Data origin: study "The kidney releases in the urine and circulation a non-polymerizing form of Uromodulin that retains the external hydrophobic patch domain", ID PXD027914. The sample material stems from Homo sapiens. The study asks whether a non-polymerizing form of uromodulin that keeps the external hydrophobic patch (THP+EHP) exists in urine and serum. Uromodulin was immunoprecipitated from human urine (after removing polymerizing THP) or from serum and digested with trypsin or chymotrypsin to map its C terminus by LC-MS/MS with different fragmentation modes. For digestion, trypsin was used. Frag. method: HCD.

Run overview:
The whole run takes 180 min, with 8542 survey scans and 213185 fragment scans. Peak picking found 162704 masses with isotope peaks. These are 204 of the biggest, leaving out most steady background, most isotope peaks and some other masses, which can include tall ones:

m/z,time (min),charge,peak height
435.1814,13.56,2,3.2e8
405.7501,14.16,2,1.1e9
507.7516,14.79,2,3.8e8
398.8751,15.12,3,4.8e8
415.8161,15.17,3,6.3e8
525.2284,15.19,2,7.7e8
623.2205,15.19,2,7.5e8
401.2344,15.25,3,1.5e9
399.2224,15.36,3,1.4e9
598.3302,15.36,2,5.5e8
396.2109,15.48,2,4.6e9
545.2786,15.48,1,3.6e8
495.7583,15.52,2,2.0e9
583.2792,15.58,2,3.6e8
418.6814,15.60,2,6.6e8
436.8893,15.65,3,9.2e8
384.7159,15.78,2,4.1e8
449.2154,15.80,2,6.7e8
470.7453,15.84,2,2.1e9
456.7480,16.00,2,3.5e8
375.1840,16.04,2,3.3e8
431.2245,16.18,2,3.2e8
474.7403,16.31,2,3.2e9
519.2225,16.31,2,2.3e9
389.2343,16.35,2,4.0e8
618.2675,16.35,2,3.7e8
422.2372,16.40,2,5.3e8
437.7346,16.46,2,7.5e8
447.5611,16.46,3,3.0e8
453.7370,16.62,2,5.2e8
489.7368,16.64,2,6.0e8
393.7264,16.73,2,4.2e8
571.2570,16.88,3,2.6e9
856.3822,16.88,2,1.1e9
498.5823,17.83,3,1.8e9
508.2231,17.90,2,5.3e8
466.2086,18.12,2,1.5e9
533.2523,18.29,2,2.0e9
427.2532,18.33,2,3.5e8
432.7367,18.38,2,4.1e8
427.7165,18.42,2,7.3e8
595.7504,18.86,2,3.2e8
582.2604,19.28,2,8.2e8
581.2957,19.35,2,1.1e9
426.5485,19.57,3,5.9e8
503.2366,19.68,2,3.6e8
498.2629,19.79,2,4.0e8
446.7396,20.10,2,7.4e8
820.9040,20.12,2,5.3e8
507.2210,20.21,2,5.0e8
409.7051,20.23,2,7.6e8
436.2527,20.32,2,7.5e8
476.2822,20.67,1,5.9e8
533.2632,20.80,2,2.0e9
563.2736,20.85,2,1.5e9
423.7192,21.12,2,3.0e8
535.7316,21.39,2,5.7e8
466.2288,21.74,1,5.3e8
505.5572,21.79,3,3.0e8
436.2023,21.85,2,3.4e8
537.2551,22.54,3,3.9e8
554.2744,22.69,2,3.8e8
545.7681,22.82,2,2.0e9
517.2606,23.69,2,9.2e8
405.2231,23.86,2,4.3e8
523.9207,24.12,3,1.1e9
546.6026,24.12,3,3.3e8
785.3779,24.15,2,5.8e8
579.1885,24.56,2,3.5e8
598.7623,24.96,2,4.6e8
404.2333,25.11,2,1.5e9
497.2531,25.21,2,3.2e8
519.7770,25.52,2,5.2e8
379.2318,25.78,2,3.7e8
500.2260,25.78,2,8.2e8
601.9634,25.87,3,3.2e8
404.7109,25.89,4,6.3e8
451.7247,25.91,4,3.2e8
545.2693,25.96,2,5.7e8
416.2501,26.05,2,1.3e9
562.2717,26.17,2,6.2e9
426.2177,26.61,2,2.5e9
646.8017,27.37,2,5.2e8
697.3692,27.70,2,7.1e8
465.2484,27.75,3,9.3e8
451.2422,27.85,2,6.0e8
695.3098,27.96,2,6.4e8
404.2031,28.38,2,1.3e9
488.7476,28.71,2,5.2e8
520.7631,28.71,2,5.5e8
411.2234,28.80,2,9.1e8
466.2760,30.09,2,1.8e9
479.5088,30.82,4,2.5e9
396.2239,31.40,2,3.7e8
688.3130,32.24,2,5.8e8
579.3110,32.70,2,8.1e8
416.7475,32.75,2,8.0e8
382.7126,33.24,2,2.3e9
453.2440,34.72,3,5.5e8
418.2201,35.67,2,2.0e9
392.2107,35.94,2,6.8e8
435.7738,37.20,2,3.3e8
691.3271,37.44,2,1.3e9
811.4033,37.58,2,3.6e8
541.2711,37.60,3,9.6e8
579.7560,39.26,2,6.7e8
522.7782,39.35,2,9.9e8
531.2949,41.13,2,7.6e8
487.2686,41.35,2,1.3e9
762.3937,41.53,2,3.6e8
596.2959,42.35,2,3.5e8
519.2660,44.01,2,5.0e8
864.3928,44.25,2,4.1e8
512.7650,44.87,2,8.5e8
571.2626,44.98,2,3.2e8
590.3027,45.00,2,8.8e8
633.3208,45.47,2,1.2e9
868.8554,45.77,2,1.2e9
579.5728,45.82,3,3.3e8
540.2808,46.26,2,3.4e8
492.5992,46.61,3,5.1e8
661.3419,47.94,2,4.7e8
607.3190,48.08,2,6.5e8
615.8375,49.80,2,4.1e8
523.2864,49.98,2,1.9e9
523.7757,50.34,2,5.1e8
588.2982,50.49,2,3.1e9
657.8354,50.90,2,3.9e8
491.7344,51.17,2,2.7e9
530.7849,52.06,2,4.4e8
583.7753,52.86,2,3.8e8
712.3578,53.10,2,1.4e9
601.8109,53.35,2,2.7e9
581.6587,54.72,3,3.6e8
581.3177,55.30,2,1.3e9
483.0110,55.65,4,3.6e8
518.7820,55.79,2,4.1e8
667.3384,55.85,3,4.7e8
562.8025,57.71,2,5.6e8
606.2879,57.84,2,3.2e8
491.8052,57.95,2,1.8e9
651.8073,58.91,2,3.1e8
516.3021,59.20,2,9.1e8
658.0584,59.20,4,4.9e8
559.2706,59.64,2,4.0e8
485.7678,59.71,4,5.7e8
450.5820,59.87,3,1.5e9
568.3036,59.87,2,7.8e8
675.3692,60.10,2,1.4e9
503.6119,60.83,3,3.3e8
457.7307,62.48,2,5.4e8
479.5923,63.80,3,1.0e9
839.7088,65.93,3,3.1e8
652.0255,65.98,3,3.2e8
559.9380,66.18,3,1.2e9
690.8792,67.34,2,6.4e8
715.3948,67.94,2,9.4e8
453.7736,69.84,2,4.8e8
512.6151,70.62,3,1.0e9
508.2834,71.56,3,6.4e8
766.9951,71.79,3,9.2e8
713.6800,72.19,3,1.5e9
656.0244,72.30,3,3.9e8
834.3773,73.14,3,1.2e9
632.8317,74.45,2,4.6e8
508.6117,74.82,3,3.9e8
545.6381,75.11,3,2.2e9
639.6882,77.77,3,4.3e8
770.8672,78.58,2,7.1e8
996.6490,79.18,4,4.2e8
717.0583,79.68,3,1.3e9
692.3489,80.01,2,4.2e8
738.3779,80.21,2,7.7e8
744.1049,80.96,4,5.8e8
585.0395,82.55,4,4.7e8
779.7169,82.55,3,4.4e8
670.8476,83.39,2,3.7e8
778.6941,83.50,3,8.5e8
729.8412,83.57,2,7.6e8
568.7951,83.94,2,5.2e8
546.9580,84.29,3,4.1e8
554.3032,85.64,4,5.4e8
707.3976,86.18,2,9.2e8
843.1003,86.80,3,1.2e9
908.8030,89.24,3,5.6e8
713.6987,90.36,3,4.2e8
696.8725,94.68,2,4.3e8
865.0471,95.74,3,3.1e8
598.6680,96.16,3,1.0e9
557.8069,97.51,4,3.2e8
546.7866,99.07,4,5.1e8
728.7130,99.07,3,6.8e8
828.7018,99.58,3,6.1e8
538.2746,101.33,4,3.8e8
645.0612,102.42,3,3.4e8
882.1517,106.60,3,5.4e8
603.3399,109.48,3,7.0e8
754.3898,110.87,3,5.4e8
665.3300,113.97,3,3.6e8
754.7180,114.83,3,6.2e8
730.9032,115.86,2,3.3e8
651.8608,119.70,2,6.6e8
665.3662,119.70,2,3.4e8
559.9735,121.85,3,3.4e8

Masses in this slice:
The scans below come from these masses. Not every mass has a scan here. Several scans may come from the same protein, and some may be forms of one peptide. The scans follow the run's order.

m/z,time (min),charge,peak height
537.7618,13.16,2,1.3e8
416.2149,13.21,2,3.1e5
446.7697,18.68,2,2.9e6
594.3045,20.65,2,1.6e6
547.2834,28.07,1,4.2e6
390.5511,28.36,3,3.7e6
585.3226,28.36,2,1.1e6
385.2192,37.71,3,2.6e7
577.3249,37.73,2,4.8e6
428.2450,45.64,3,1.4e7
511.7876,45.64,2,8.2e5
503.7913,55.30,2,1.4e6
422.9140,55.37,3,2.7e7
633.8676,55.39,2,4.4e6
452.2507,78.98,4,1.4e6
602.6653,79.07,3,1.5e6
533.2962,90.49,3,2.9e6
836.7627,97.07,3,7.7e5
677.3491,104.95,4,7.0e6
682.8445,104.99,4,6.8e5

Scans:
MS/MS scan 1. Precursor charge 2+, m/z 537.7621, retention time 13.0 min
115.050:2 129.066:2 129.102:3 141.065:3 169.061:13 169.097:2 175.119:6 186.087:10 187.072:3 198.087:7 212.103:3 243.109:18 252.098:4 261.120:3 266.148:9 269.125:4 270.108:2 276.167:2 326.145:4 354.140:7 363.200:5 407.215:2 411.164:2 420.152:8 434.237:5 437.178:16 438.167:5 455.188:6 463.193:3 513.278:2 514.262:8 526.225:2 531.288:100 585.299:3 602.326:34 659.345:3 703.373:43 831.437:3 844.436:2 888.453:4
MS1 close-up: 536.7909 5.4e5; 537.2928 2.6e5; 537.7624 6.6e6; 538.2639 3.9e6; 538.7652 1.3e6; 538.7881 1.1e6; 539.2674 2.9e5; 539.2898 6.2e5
Best hit: EGGQTAPASTR
Probability correct: 99%
Other contenders: none in contention
Ions assigned: [(175.119, "y1"), (276.167, "y2"), (363.200, "y3"), (434.237, "y4"), (531.288, "y5"), (266.148, "y5^2+"), (602.326, "y6"), (703.373, "y7"), (831.437, "y8"), (888.453, "y9"), (187.072, "b2"), (513.278, "y5-18"), (514.262, "y5-17"), (585.299, "y6-17"), (407.215, "y8-18^2+"), (169.061, "b2-18"), (354.140, "b4-18"), (455.188, "b5-18"), (526.225, "b6-18"), (115.050, "int GG"), (169.097, "int AP"), (186.087, "int GQ"), (243.109, "int GGQ")]

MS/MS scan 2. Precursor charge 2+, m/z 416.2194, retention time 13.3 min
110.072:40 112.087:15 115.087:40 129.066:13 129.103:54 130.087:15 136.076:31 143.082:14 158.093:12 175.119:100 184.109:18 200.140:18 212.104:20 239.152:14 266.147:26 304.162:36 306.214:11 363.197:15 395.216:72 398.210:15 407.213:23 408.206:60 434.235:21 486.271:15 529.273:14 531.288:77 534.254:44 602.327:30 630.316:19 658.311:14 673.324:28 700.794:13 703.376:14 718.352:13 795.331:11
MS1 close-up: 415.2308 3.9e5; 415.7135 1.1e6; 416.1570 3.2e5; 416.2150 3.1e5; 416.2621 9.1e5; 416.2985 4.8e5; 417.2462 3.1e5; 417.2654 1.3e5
Relative to scan 1, the neutral mass is about 243.09 Da lighter. The peaks in common include scan 1's y1, y3, y4, y5, y5^2+, y6 and y7.
Best hit: QTAPASTR
Probability correct: 99%
Other contenders: none in contention
Ions assigned: [(175.119, "y1"), (363.197, "y3"), (434.235, "y4"), (531.288, "y5"), (266.147, "y5^2+"), (602.327, "y6"), (703.376, "y7"), (158.093, "y1-17"), (212.104, "b2-18"), (407.213, "p-18^2+"), (112.087, "Imm-R-17")]

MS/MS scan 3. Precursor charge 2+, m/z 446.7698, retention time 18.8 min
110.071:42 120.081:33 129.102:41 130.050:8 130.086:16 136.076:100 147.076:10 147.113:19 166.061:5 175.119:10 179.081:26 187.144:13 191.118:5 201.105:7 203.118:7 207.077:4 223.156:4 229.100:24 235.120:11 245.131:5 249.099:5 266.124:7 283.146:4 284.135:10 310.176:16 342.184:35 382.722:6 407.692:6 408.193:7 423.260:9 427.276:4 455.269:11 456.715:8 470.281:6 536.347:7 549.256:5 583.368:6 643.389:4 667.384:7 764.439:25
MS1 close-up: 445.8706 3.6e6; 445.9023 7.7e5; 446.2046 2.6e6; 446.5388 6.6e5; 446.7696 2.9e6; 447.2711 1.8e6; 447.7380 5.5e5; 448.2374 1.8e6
Best hit: KPMIIYK
Probability correct: 99%
Other contenders: none in contention
Ions assigned: [(147.113, "y1"), (310.176, "y2"), (423.260, "y3"), (536.347, "y4"), (667.384, "y5"), (764.439, "y6"), (382.722, "y6^2+"), (470.281, "b4"), (583.368, "b5"), (129.102, "y1-18"), (130.086, "y1-17"), (342.184, "int PMI"), (455.269, "int PMII"), (136.076, "Imm-Y")]

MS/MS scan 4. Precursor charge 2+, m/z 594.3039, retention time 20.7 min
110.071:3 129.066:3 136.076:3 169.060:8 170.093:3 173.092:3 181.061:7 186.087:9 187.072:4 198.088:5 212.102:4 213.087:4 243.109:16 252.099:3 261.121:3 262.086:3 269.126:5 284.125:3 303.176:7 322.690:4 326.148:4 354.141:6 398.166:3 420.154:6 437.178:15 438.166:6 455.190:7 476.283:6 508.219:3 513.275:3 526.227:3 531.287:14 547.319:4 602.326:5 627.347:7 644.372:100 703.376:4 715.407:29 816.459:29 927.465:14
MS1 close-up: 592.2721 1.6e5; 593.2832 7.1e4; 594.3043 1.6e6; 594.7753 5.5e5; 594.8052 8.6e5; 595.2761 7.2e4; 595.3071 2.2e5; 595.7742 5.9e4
Against scan 1, the neutral mass is about 113.08 Da heavier. Recurring here: that scan's b2. Shifted by that mass, divided by the ion's charge: that scan's y3 to 476.283 (y4 here), y4 to 547.319 (y5 here), y5 to 644.372 (y6 here), y5^2+ to 322.690 (y6^2+ here), y6 to 715.407 (y7 here).
Best hit: EGGQTAPASTRL
Probability correct: 99%
Other contenders: none in contention
Ions assigned: [(476.283, "y4"), (547.319, "y5"), (644.372, "y6"), (322.690, "y6^2+"), (715.407, "y7"), (816.459, "y8"), (187.072, "b2"), (627.347, "y6-17"), (169.060, "b2-18"), (354.141, "b4-18"), (455.190, "b5-18"), (526.227, "b6-18"), (173.092, "int TA"), (186.087, "int GQ"), (243.109, "int GGQ"), (513.275, "int PASTR")]

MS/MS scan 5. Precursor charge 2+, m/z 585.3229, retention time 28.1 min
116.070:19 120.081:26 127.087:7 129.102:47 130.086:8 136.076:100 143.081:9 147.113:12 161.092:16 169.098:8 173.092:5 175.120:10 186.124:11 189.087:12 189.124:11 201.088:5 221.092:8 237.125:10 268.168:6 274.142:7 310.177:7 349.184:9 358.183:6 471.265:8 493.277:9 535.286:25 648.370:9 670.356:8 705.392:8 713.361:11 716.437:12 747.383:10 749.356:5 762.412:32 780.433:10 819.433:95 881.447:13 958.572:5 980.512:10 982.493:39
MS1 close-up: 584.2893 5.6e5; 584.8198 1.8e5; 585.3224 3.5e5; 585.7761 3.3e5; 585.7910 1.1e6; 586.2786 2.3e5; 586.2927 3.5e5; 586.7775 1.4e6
Against scan 3, the neutral mass is about 277.11 Da heavier. The peaks in common include that scan's y1 and y2. Moved by the same mass: scan 3's b4 to 747.383 (b7 here).
Best hit: FGGKPM[+15.9949]IIYK
Probability correct: 75%
Other contenders: anything else, 25%
Ions assigned: [(147.113, "y1"), (310.177, "y2"), (780.433, "y6"), (747.383, "b7"), (129.102, "y1-18"), (130.086, "y1-17"), (716.437, "y6-64"), (958.572, "y9-64"), (471.265, "int PM[+15.9949]II"), (120.081, "Imm-F"), (136.076, "Imm-Y")]

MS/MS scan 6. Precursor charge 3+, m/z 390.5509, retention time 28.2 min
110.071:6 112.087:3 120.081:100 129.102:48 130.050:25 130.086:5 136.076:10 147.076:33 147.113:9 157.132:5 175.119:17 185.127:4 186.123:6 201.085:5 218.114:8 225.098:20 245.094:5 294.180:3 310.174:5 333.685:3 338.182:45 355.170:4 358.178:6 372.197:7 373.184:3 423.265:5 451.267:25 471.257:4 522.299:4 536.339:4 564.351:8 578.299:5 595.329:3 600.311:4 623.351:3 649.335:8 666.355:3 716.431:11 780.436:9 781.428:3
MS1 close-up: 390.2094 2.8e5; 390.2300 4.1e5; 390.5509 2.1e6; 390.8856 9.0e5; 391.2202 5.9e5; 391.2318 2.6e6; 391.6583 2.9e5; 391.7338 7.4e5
Compared with scan 3, this peptide measures about 277.11 Da heavier. The peaks in common include scan 3's y1, y2, y3 and y4.
Best hit: FGGKPM[+15.9949]IIYK
Probability correct: 95%
Other contenders: none in contention
Ions assigned: [(147.113, "y1"), (310.174, "y2"), (423.265, "y3"), (536.339, "y4"), (780.436, "y6"), (129.102, "y1-18"), (130.086, "y1-17"), (147.076, "y2-17^2+"), (666.355, "y5-17"), (333.685, "y5-17^2+"), (716.431, "y6-64"), (372.197, "b4-18"), (373.184, "b4-17"), (186.123, "int GK"), (245.094, "int PM[+15.9949]"), (358.178, "int PM[+15.9949]I"), (120.081, "Imm-F"), (136.076, "Imm-Y")]

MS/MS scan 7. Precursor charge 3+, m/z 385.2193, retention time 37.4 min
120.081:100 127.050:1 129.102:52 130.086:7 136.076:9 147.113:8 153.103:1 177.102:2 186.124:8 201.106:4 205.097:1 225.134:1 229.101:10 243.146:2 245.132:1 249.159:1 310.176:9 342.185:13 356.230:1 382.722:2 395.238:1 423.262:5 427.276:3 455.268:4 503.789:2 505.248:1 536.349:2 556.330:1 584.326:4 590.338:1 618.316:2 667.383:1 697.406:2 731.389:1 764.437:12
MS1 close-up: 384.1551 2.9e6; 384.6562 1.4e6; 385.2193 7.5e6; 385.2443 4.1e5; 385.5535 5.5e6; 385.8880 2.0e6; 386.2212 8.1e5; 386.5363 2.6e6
Relative to scan 6, the neutral mass is about 15.99 Da lighter. Recurring here: scan 6's y1, y2, y3 and y4. Moved by the same mass: scan 6's y6 to 764.437.
Best hit: FGGKPMIIYK
Probability correct: 99%
Other contenders: none in contention
Ions assigned: [(147.113, "y1"), (310.176, "y2"), (423.262, "y3"), (536.349, "y4"), (667.383, "y5"), (764.437, "y6"), (382.722, "y6^2+"), (503.789, "y9^2+"), (205.097, "b2"), (731.389, "b7"), (129.102, "y1-18"), (130.086, "y1-17"), (177.102, "a2"), (186.124, "int GK"), (201.106, "int PM-28"), (229.101, "int PM"), (243.146, "int GGK"), (245.132, "int MI"), (342.185, "int PMI"), (455.268, "int PMII"), (120.081, "Imm-F"), (136.076, "Imm-Y")]

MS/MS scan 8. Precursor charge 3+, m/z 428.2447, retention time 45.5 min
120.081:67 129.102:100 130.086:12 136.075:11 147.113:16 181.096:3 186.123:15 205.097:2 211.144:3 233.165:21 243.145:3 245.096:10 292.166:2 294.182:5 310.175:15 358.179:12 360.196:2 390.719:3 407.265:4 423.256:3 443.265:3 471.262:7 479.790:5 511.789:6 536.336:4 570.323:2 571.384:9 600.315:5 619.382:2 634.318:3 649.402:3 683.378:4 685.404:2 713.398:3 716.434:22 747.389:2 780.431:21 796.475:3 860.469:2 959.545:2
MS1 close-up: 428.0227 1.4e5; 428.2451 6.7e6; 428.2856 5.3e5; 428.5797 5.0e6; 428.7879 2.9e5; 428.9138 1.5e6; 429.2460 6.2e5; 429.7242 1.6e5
Against scan 6, this peptide measures about 113.08 Da heavier. The peaks in common include that scan's y1, y2, y3 and y6.
Best hit: LFGGKPM[+15.9949]IIYK
Probability correct: 99%
Other contenders: none in contention
Ions assigned: [(147.113, "y1"), (310.175, "y2"), (423.256, "y3"), (683.378, "y5"), (780.431, "y6"), (390.719, "y6^2+"), (511.789, "y9^2+"), (747.389, "b7"), (860.469, "b8"), (129.102, "y1-18"), (130.086, "y1-17"), (619.382, "y5-64"), (716.434, "y6-64"), (479.790, "y9-64^2+"), (243.145, "b2-18"), (292.166, "b6-17^2+"), (796.475, "b8-64"), (233.165, "a2"), (186.123, "int GK"), (205.097, "int FG"), (245.096, "int PM[+15.9949]"), (358.179, "int PM[+15.9949]I"), (471.262, "int PM[+15.9949]II"), (120.081, "Imm-F"), (136.075, "Imm-Y")]

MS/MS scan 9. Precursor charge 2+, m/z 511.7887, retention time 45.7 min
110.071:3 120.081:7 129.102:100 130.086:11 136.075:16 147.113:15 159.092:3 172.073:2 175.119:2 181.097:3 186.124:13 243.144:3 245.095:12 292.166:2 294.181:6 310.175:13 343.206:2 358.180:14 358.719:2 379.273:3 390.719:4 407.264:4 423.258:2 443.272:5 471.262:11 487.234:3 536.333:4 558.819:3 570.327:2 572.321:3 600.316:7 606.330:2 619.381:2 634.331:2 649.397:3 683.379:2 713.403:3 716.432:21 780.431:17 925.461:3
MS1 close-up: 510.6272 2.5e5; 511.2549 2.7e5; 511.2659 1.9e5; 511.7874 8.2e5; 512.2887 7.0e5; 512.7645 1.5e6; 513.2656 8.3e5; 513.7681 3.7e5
Relative to scan 6, this peptide measures about 147.07 Da lighter. Recurring here: that scan's y1, y2, y3 and y6.
Best hit: GGKPM[+15.9949]IIYK
Probability correct: 99%
Other contenders: none in contention
Ions assigned: [(147.113, "y1"), (310.175, "y2"), (423.258, "y3"), (683.379, "y5"), (780.431, "y6"), (390.719, "y6^2+"), (243.144, "b3"), (487.234, "b5"), (600.316, "b6"), (713.403, "b7"), (129.102, "y1-18"), (130.086, "y1-17"), (292.166, "y2-18"), (619.381, "y5-64"), (716.432, "y6-64"), (358.719, "y6-64^2+"), (572.321, "a6"), (358.180, "int PM[+15.9949]I"), (471.262, "int PM[+15.9949]II"), (136.075, "Imm-Y")]

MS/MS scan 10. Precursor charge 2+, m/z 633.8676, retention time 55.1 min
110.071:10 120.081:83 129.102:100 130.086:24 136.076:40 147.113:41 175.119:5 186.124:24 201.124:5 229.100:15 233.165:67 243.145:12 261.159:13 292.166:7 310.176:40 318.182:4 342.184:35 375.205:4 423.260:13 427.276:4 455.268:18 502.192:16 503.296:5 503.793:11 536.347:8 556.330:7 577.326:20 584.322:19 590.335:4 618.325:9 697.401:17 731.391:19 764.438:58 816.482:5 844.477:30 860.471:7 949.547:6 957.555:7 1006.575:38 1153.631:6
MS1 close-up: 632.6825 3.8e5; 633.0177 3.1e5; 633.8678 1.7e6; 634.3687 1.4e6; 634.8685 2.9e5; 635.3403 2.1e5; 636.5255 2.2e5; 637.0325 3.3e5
Relative to scan 8, the neutral mass is about 15.99 Da lighter. The peaks in common include that scan's y1, y2 and y3. Shifted by that mass, divided by the ion's charge: scan 8's b7 to 731.391, b8 to 844.477, y6 to 764.438, y9^2+ to 503.793.
Best hit: LFGGKPMIIYK
Probability correct: 99%
Other contenders: none in contention
Ions assigned: [(147.113, "y1"), (310.176, "y2"), (423.260, "y3"), (536.347, "y4"), (764.438, "y6"), (949.547, "y8"), (1006.575, "y9"), (503.793, "y9^2+"), (1153.631, "y10"), (577.326, "y10^2+"), (261.159, "b2"), (318.182, "b3"), (375.205, "b4"), (503.296, "b5"), (731.391, "b7"), (844.477, "b8"), (957.555, "b9"), (129.102, "y1-18"), (130.086, "y1-17"), (243.145, "b2-18"), (292.166, "b6-17^2+"), (233.165, "a2"), (816.482, "a8"), (186.124, "int GK"), (229.100, "int PM"), (342.184, "int PMI"), (455.268, "int PMII"), (120.081, "Imm-F"), (136.076, "Imm-Y")]

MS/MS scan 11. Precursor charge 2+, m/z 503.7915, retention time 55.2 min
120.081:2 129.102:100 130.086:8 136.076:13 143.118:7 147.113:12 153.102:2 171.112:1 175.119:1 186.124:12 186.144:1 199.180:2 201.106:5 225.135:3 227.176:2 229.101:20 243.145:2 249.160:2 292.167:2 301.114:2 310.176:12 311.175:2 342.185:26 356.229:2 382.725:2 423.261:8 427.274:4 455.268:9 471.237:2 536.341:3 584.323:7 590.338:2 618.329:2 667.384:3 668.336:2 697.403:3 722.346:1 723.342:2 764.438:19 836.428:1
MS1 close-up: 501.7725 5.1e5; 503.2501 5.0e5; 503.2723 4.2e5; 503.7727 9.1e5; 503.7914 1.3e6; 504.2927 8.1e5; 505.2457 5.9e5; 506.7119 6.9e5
Compared with scan 9, the neutral mass is about 15.99 Da lighter. The peaks in common include that scan's b3, y1, y2 and y3. Shifted by that mass: scan 9's b5 to 471.237, b6 to 584.323, b7 to 697.403, y5 to 667.384, y6 to 764.438.
Best hit: GGKPMIIYK
Probability correct: 99%
Other contenders: none in contention
Ions assigned: [(147.113, "y1"), (310.176, "y2"), (423.261, "y3"), (536.341, "y4"), (667.384, "y5"), (764.438, "y6"), (382.725, "y6^2+"), (243.145, "b3"), (471.237, "b5"), (584.323, "b6"), (697.403, "b7"), (129.102, "y1-18"), (130.086, "y1-17"), (292.167, "y2-18"), (225.135, "b3-18"), (342.185, "int PMI"), (455.268, "int PMII"), (618.329, "int PMIIY"), (136.076, "Imm-Y")]

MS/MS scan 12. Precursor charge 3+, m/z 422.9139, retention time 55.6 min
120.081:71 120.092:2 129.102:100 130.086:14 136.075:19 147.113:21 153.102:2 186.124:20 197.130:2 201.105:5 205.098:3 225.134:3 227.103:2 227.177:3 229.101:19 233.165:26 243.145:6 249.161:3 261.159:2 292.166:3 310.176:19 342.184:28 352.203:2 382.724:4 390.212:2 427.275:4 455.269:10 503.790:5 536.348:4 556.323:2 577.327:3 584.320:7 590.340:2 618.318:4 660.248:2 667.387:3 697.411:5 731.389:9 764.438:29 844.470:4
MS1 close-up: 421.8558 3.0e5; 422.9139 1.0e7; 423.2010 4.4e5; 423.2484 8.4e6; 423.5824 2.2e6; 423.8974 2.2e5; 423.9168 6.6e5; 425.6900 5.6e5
Same neutral mass as scan 10, at another charge and at about the same time. The peaks in common include that scan's b7, b8, y1, y2, y4, y6, y9^2+ and y10^2+.
Best hit: LFGGKPMIIYK
Probability correct: 99%
Other contenders: none in contention
Ions assigned: [(147.113, "y1"), (310.176, "y2"), (536.348, "y4"), (667.387, "y5"), (764.438, "y6"), (382.724, "y6^2+"), (503.790, "y9^2+"), (577.327, "y10^2+"), (261.159, "b2"), (731.389, "b7"), (844.470, "b8"), (129.102, "y1-18"), (130.086, "y1-17"), (243.145, "b2-18"), (292.166, "b6-17^2+"), (233.165, "a2"), (186.124, "int GK"), (201.105, "int PM-28"), (205.098, "int FG"), (227.177, "int II"), (229.101, "int PM"), (342.184, "int PMI"), (390.212, "int FGGK"), (455.269, "int PMII"), (120.081, "Imm-F"), (136.075, "Imm-Y")]

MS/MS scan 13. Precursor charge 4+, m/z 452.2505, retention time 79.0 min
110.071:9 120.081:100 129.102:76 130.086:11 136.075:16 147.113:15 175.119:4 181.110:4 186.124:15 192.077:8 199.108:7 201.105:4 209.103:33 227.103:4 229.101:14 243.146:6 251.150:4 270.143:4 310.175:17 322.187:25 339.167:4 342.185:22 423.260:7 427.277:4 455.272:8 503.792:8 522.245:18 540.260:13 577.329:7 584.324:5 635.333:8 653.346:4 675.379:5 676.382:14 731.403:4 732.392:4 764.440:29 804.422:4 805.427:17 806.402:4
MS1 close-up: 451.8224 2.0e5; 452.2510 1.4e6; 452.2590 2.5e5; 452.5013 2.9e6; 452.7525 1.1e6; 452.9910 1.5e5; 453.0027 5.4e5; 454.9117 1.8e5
Relative to scan 10, this peptide measures about 539.25 Da heavier. Shared peaks include scan 10's y1, y2, y3, y6, y9^2+ and y10^2+.
Best hit: AHLMSLFGGKPMIIYK
Probability correct: 99%
Other contenders: none in contention
Ions assigned: [(147.113, "y1"), (310.175, "y2"), (423.260, "y3"), (764.440, "y6"), (503.792, "y9^2+"), (577.329, "y10^2+"), (209.103, "b2"), (322.187, "b3"), (540.260, "b5"), (653.346, "b6"), (129.102, "y1-18"), (130.086, "y1-17"), (522.245, "b5-18"), (635.333, "b6-18"), (181.110, "a2"), (186.124, "int GK"), (201.105, "int PM-28"), (229.101, "int PM"), (243.146, "int GGK"), (251.150, "int HL"), (342.185, "int PMI"), (455.272, "int PMII"), (110.071, "Imm-H"), (120.081, "Imm-F"), (136.075, "Imm-Y")]

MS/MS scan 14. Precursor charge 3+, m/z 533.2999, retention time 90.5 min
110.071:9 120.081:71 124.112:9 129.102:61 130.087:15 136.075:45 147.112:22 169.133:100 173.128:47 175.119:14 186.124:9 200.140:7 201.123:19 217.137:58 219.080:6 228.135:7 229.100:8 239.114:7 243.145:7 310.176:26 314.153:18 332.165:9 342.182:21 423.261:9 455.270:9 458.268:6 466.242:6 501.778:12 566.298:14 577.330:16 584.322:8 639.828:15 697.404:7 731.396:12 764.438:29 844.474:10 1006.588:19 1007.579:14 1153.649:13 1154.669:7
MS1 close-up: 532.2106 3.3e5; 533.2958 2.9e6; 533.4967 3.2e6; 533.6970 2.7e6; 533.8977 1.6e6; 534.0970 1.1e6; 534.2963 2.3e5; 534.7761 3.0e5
Against scan 13, the neutral mass is about 208.10 Da lighter. Shared peaks include that scan's y1, y2, y3, y6 and y10^2+. Shifted by that mass: that scan's b5 to 332.165 (b3 here).
Best hit: LMSLFGGKPMIIYK
Probability correct: 98%
Other contenders: none in contention
Ions assigned: [(147.112, "y1"), (310.176, "y2"), (423.261, "y3"), (764.438, "y6"), (1006.588, "y9"), (1153.649, "y10"), (577.330, "y10^2+"), (332.165, "b3"), (129.102, "y1-18"), (130.087, "y1-17"), (314.153, "b3-18"), (217.137, "a2"), (173.128, "int SL-28"), (186.124, "int GK"), (201.123, "int SL"), (219.080, "int MS"), (229.100, "int PM"), (243.145, "int GGK"), (455.270, "int PMII"), (120.081, "Imm-F"), (136.075, "Imm-Y")]

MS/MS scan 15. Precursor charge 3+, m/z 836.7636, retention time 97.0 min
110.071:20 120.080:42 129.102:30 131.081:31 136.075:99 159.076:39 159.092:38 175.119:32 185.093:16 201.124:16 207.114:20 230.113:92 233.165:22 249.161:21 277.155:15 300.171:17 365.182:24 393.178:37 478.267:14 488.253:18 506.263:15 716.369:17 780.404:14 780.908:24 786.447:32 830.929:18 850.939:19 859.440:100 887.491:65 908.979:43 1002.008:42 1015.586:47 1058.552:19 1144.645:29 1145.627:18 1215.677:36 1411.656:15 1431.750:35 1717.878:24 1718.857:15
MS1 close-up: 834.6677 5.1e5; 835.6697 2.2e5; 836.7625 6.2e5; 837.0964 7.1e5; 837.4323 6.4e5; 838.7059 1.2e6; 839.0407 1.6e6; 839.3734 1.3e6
Best hit: SAAYLWVGTGASEAEKTGAQELLR
Probability correct: 99%
Other contenders: none in contention
Ions assigned: [(175.119, "y1"), (786.447, "y7"), (887.491, "y8"), (1015.586, "y9"), (1144.645, "y10"), (1215.677, "y11"), (1431.750, "y13"), (716.369, "y13^2+"), (780.404, "y15^2+"), (830.929, "y16^2+"), (1717.878, "y17"), (859.440, "y17^2+"), (908.979, "y18^2+"), (1002.008, "y19^2+"), (1058.552, "y20^2+"), (159.076, "b2"), (230.113, "b3"), (393.178, "b4"), (506.263, "b5"), (850.939, "y17-17^2+"), (488.253, "b5-18"), (131.081, "a2"), (365.182, "a4"), (478.267, "a5"), (249.161, "int YL-28"), (277.155, "int YL"), (300.171, "int LW"), (136.075, "Imm-Y"), (159.092, "Imm-W"), (780.908, "y15^2+ 13C")]

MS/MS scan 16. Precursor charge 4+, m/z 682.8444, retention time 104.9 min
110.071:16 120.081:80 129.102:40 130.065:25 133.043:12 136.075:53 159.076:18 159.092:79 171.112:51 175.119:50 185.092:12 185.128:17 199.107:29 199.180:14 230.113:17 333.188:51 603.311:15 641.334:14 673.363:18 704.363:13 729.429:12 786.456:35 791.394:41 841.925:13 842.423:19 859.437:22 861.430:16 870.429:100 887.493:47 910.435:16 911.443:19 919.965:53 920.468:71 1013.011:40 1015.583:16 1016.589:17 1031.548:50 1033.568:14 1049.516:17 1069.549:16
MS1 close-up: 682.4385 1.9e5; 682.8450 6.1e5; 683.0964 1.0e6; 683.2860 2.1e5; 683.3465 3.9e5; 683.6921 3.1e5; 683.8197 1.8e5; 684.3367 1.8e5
Best hit: TPSAAYLWVGTGASEAEKTGAQELLR with a sodium ion in place of a proton (+21.982 Da); the site is not settled
Probability correct: 40%
Other contenders: anything else, 60%
Ions assigned: [(175.119, "y1"), (729.429, "y6"), (786.456, "y7"), (887.493, "y8"), (1015.583, "y9"), (791.394, "y15^2+"), (841.925, "y16^2+"), (870.429, "y17^2+"), (919.965, "y18^2+"), (1013.011, "y19^2+"), (1069.549, "y20^2+"), (199.107, "b2"), (704.363, "b7"), (861.430, "y17-18^2+"), (911.443, "y18-17^2+"), (171.112, "a2"), (159.076, "int SA"), (185.092, "int PS"), (230.113, "int SAA"), (603.311, "int PSAAYL"), (136.075, "Imm-Y"), (159.092, "Imm-W"), (842.423, "y16^2+ 13C"), (920.468, "y18^2+ 13C"), (1016.589, "y9 13C")]

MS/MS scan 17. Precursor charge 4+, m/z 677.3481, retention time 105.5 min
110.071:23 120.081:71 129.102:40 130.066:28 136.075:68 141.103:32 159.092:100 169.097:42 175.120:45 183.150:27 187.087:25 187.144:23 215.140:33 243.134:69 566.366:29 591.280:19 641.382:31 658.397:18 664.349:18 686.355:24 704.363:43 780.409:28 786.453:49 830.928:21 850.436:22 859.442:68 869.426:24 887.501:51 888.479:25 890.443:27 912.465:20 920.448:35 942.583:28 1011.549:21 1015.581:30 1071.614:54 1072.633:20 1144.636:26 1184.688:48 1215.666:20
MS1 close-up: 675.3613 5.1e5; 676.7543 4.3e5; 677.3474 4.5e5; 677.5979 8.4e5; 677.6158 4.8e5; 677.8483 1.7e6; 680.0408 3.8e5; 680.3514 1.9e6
Relative to scan 15, the neutral mass is about 198.09 Da heavier. The peaks in common include scan 15's y7, y8, y9, y10, y11, y15^2+, y16^2+ and y17^2+. Shifted by that mass: scan 15's b4 to 591.280 (b6 here), b5 to 704.363 (b7 here).
Best hit: TPSAAYLWVGTGASEAEKTGAQELLR
Probability correct: 99%
Other contenders: none in contention
Ions assigned: [(175.120, "y1"), (658.397, "y5"), (786.453, "y7"), (887.501, "y8"), (1015.581, "y9"), (1144.636, "y10"), (1215.666, "y11"), (780.409, "y15^2+"), (830.928, "y16^2+"), (859.442, "y17^2+"), (591.280, "b6"), (704.363, "b7"), (890.443, "b8"), (664.349, "y12-17^2+"), (850.436, "y17-18^2+"), (686.355, "b7-18"), (215.140, "int EL-28"), (243.134, "int EL"), (136.075, "Imm-Y"), (159.092, "Imm-W")]

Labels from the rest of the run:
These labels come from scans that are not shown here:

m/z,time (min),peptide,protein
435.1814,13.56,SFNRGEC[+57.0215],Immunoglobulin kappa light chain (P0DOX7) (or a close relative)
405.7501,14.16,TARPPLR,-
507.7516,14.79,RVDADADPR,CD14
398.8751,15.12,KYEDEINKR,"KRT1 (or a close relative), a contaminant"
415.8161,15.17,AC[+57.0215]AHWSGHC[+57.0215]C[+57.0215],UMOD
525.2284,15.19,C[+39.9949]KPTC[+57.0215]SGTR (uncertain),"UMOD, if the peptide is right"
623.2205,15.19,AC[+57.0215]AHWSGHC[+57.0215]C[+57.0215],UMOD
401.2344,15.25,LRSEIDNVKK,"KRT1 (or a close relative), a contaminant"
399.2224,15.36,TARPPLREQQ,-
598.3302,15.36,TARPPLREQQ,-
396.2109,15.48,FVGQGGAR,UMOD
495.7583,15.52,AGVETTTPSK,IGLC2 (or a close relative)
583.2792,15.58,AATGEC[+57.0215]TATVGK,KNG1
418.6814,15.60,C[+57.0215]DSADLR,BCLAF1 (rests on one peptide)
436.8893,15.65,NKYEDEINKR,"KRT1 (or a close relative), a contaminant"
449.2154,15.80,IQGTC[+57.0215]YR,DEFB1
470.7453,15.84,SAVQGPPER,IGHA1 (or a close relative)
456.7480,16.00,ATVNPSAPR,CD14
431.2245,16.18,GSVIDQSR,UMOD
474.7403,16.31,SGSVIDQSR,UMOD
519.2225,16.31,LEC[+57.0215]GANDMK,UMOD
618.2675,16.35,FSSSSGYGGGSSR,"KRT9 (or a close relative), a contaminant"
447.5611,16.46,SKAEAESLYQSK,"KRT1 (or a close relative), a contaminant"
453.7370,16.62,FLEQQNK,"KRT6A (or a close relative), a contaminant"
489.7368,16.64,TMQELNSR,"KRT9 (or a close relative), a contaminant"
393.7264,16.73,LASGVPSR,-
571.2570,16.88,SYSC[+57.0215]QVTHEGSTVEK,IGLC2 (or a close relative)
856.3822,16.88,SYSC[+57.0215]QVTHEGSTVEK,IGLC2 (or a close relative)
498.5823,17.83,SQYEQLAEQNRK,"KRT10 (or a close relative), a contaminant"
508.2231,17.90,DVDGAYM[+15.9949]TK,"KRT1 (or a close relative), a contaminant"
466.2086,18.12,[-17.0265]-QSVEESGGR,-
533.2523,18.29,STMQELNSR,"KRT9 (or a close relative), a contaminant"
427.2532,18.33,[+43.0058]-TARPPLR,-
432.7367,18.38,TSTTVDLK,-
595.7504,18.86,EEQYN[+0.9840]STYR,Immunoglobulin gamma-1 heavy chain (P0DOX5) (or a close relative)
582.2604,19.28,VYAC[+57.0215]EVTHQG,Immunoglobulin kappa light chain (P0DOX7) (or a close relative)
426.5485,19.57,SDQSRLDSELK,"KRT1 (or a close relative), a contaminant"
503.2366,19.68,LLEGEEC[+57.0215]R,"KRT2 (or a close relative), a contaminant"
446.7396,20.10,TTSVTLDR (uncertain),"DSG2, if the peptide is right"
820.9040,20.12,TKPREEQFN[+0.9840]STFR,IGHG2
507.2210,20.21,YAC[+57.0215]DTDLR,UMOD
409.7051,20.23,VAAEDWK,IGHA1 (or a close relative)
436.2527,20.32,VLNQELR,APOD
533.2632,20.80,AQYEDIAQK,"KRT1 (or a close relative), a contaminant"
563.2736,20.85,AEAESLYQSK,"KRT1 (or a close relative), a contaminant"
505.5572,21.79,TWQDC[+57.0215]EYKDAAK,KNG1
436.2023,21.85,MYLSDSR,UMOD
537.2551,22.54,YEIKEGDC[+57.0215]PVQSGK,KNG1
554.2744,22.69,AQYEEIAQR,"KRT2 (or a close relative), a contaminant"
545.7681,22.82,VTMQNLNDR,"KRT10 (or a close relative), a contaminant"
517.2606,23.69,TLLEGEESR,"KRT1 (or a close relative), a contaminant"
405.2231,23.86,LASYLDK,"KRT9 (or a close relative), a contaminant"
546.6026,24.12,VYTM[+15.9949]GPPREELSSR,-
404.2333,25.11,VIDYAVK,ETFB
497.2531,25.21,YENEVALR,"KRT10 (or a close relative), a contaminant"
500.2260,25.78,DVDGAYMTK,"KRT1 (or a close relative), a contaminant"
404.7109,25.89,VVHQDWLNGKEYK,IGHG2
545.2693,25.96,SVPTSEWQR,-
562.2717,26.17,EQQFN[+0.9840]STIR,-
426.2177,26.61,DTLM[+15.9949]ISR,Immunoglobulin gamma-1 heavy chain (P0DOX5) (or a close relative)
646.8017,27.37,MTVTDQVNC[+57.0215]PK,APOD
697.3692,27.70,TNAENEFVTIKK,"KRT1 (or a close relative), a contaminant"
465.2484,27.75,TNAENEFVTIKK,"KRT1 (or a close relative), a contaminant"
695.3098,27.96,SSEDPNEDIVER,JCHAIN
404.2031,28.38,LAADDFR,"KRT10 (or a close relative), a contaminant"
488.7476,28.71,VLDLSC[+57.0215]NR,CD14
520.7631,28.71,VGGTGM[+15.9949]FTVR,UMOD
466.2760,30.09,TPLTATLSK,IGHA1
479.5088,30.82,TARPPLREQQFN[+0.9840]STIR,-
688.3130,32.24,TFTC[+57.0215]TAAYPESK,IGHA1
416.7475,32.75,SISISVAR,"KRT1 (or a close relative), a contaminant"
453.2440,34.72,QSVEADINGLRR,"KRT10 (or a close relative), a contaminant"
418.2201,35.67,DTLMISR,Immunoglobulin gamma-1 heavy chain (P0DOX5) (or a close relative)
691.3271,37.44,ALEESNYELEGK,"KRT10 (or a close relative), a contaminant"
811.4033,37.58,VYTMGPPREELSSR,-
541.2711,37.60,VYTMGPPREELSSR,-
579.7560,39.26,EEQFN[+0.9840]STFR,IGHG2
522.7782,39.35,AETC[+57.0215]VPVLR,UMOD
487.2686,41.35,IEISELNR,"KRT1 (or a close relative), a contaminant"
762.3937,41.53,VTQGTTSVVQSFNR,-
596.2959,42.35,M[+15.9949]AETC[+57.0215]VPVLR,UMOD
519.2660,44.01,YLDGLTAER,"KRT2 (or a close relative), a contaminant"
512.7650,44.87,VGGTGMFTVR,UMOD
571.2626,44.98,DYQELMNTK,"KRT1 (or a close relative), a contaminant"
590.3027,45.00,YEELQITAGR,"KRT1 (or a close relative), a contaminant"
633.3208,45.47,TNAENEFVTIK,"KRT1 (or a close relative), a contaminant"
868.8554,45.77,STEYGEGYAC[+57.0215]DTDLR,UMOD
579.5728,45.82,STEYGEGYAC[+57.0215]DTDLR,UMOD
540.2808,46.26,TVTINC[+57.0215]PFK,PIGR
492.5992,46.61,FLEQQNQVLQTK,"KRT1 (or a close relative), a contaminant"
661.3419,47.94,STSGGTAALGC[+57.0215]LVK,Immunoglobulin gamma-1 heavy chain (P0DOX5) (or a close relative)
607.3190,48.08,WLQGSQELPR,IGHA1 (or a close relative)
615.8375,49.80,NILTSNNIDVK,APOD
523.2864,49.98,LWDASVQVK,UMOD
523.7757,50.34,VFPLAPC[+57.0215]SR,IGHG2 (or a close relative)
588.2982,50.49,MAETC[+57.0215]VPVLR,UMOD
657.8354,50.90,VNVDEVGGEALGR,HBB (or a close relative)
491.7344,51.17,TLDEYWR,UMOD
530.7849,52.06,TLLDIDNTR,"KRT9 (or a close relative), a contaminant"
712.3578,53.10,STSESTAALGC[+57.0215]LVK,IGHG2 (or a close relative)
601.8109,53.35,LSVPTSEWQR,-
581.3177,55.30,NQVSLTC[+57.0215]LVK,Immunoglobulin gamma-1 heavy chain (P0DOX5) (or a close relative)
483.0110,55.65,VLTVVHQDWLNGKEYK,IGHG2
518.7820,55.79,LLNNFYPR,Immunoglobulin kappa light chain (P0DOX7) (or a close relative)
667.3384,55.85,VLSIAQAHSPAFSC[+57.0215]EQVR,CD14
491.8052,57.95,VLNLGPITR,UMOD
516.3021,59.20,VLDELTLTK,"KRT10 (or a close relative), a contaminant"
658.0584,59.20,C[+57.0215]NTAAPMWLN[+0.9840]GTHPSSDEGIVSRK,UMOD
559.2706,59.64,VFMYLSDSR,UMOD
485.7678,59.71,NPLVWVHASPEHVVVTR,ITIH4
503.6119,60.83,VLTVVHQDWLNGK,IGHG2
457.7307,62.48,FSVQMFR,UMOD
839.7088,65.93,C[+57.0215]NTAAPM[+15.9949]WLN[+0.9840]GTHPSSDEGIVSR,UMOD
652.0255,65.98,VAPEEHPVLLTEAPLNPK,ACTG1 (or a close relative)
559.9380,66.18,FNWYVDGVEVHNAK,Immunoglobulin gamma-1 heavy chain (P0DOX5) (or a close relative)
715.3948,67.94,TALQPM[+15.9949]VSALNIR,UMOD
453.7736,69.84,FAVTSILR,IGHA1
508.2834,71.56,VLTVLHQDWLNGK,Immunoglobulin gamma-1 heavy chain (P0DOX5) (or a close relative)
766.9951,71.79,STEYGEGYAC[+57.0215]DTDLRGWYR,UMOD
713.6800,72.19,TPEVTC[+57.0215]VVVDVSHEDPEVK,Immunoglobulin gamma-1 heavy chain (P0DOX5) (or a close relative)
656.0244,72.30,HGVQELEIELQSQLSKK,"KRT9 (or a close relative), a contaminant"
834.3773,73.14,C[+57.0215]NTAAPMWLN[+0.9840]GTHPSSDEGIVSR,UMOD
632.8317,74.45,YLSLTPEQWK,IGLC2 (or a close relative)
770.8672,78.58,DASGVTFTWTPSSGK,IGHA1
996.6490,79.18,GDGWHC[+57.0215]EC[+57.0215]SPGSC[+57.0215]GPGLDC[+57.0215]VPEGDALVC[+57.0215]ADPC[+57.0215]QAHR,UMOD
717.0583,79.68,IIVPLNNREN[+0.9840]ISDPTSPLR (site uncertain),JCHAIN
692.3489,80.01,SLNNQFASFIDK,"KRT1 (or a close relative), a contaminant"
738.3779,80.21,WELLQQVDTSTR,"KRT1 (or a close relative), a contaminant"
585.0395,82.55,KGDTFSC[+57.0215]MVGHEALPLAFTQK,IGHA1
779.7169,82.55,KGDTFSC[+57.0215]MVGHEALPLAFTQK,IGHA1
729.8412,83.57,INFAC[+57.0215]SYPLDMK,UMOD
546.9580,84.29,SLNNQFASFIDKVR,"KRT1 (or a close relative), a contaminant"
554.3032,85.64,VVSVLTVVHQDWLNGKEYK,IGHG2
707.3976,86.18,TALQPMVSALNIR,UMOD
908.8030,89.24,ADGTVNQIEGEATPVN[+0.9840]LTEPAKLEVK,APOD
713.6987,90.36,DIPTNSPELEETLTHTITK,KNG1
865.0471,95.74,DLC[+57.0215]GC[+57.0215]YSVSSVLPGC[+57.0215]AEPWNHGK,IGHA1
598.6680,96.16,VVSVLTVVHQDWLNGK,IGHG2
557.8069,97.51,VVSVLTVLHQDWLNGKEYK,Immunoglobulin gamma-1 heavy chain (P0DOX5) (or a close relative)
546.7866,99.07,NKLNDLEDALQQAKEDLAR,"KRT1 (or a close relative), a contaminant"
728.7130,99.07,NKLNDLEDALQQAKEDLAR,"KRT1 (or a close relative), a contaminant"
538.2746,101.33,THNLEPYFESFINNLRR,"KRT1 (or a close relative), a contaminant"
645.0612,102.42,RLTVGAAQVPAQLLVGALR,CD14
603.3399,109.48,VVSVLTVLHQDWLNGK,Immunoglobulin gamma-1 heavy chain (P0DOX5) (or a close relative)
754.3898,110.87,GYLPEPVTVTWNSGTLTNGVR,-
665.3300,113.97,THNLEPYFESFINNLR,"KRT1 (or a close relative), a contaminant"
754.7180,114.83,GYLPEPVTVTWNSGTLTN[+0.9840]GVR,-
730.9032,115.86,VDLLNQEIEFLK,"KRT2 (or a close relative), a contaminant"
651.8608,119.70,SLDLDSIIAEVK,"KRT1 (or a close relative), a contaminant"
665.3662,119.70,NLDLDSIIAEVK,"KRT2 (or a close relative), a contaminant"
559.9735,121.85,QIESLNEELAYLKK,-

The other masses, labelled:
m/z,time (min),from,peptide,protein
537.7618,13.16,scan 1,EGGQTAPASTR,GSN
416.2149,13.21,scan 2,QTAPASTR,GSN
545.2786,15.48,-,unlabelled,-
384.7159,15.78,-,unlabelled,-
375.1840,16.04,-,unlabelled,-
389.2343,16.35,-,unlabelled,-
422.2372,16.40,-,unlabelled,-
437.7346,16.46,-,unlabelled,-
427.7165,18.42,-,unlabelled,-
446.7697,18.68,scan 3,KPMIIYK,GSN
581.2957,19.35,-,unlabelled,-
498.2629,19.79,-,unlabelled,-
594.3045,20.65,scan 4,EGGQTAPASTRL,GSN
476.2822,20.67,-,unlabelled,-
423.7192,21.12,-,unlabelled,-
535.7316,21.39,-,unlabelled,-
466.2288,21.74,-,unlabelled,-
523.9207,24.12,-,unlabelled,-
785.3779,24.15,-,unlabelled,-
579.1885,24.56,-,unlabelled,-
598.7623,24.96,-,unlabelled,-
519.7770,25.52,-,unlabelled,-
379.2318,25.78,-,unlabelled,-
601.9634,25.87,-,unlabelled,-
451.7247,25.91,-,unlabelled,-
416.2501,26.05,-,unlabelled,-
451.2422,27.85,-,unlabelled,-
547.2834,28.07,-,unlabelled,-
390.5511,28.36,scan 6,FGGKPM[+15.9949]IIYK,GSN
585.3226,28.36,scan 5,FGGKPM[+15.9949]IIYK (uncertain),"GSN, if the peptide is right"
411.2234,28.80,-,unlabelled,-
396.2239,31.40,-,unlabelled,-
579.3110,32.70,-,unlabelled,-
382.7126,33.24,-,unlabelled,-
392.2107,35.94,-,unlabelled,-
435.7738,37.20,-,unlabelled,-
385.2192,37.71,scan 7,FGGKPMIIYK,GSN
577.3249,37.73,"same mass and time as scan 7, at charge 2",FGGKPMIIYK,GSN
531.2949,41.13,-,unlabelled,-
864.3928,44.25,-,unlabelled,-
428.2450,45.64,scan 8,LFGGKPM[+15.9949]IIYK,GSN
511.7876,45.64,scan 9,GGKPM[+15.9949]IIYK,GSN
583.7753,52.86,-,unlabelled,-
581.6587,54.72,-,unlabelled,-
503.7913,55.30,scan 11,GGKPMIIYK,GSN
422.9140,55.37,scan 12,LFGGKPMIIYK,GSN
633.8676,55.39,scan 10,LFGGKPMIIYK,GSN
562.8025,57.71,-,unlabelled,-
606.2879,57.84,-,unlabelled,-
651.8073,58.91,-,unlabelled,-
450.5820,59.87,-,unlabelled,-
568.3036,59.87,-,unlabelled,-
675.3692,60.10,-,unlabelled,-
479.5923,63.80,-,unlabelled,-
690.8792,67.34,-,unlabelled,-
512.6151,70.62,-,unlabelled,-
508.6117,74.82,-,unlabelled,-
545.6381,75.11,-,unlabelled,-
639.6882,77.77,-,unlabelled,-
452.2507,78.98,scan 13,AHLMSLFGGKPMIIYK,GSN
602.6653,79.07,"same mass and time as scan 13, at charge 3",AHLMSLFGGKPMIIYK,GSN
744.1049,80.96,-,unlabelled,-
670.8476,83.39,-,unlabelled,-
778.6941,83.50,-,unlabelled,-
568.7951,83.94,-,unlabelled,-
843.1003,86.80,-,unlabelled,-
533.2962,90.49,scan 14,LMSLFGGKPMIIYK,GSN
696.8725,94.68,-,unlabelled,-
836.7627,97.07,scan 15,SAAYLWVGTGASEAEKTGAQELLR,GSN
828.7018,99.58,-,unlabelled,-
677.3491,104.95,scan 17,TPSAAYLWVGTGASEAEKTGAQELLR,GSN
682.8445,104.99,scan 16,TPSAAYLWVGTGASEAEKTGAQELLR with a sodium ion in place of a proton (+21.982 Da); the site is not settled (only a guess),"GSN, if the peptide is right"
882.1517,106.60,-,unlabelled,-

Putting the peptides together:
- Scans 1, 2, 3, 4, 6, 7, 8, 9, 10, 11, 12, 13, 14, 15 and 17: 11 peptides of Gelsolin (GSN, P06396). These scans cover residues 533-548, 554-565 and 598-623 of its 782 residues. Scans 5 and 16 may belong here too.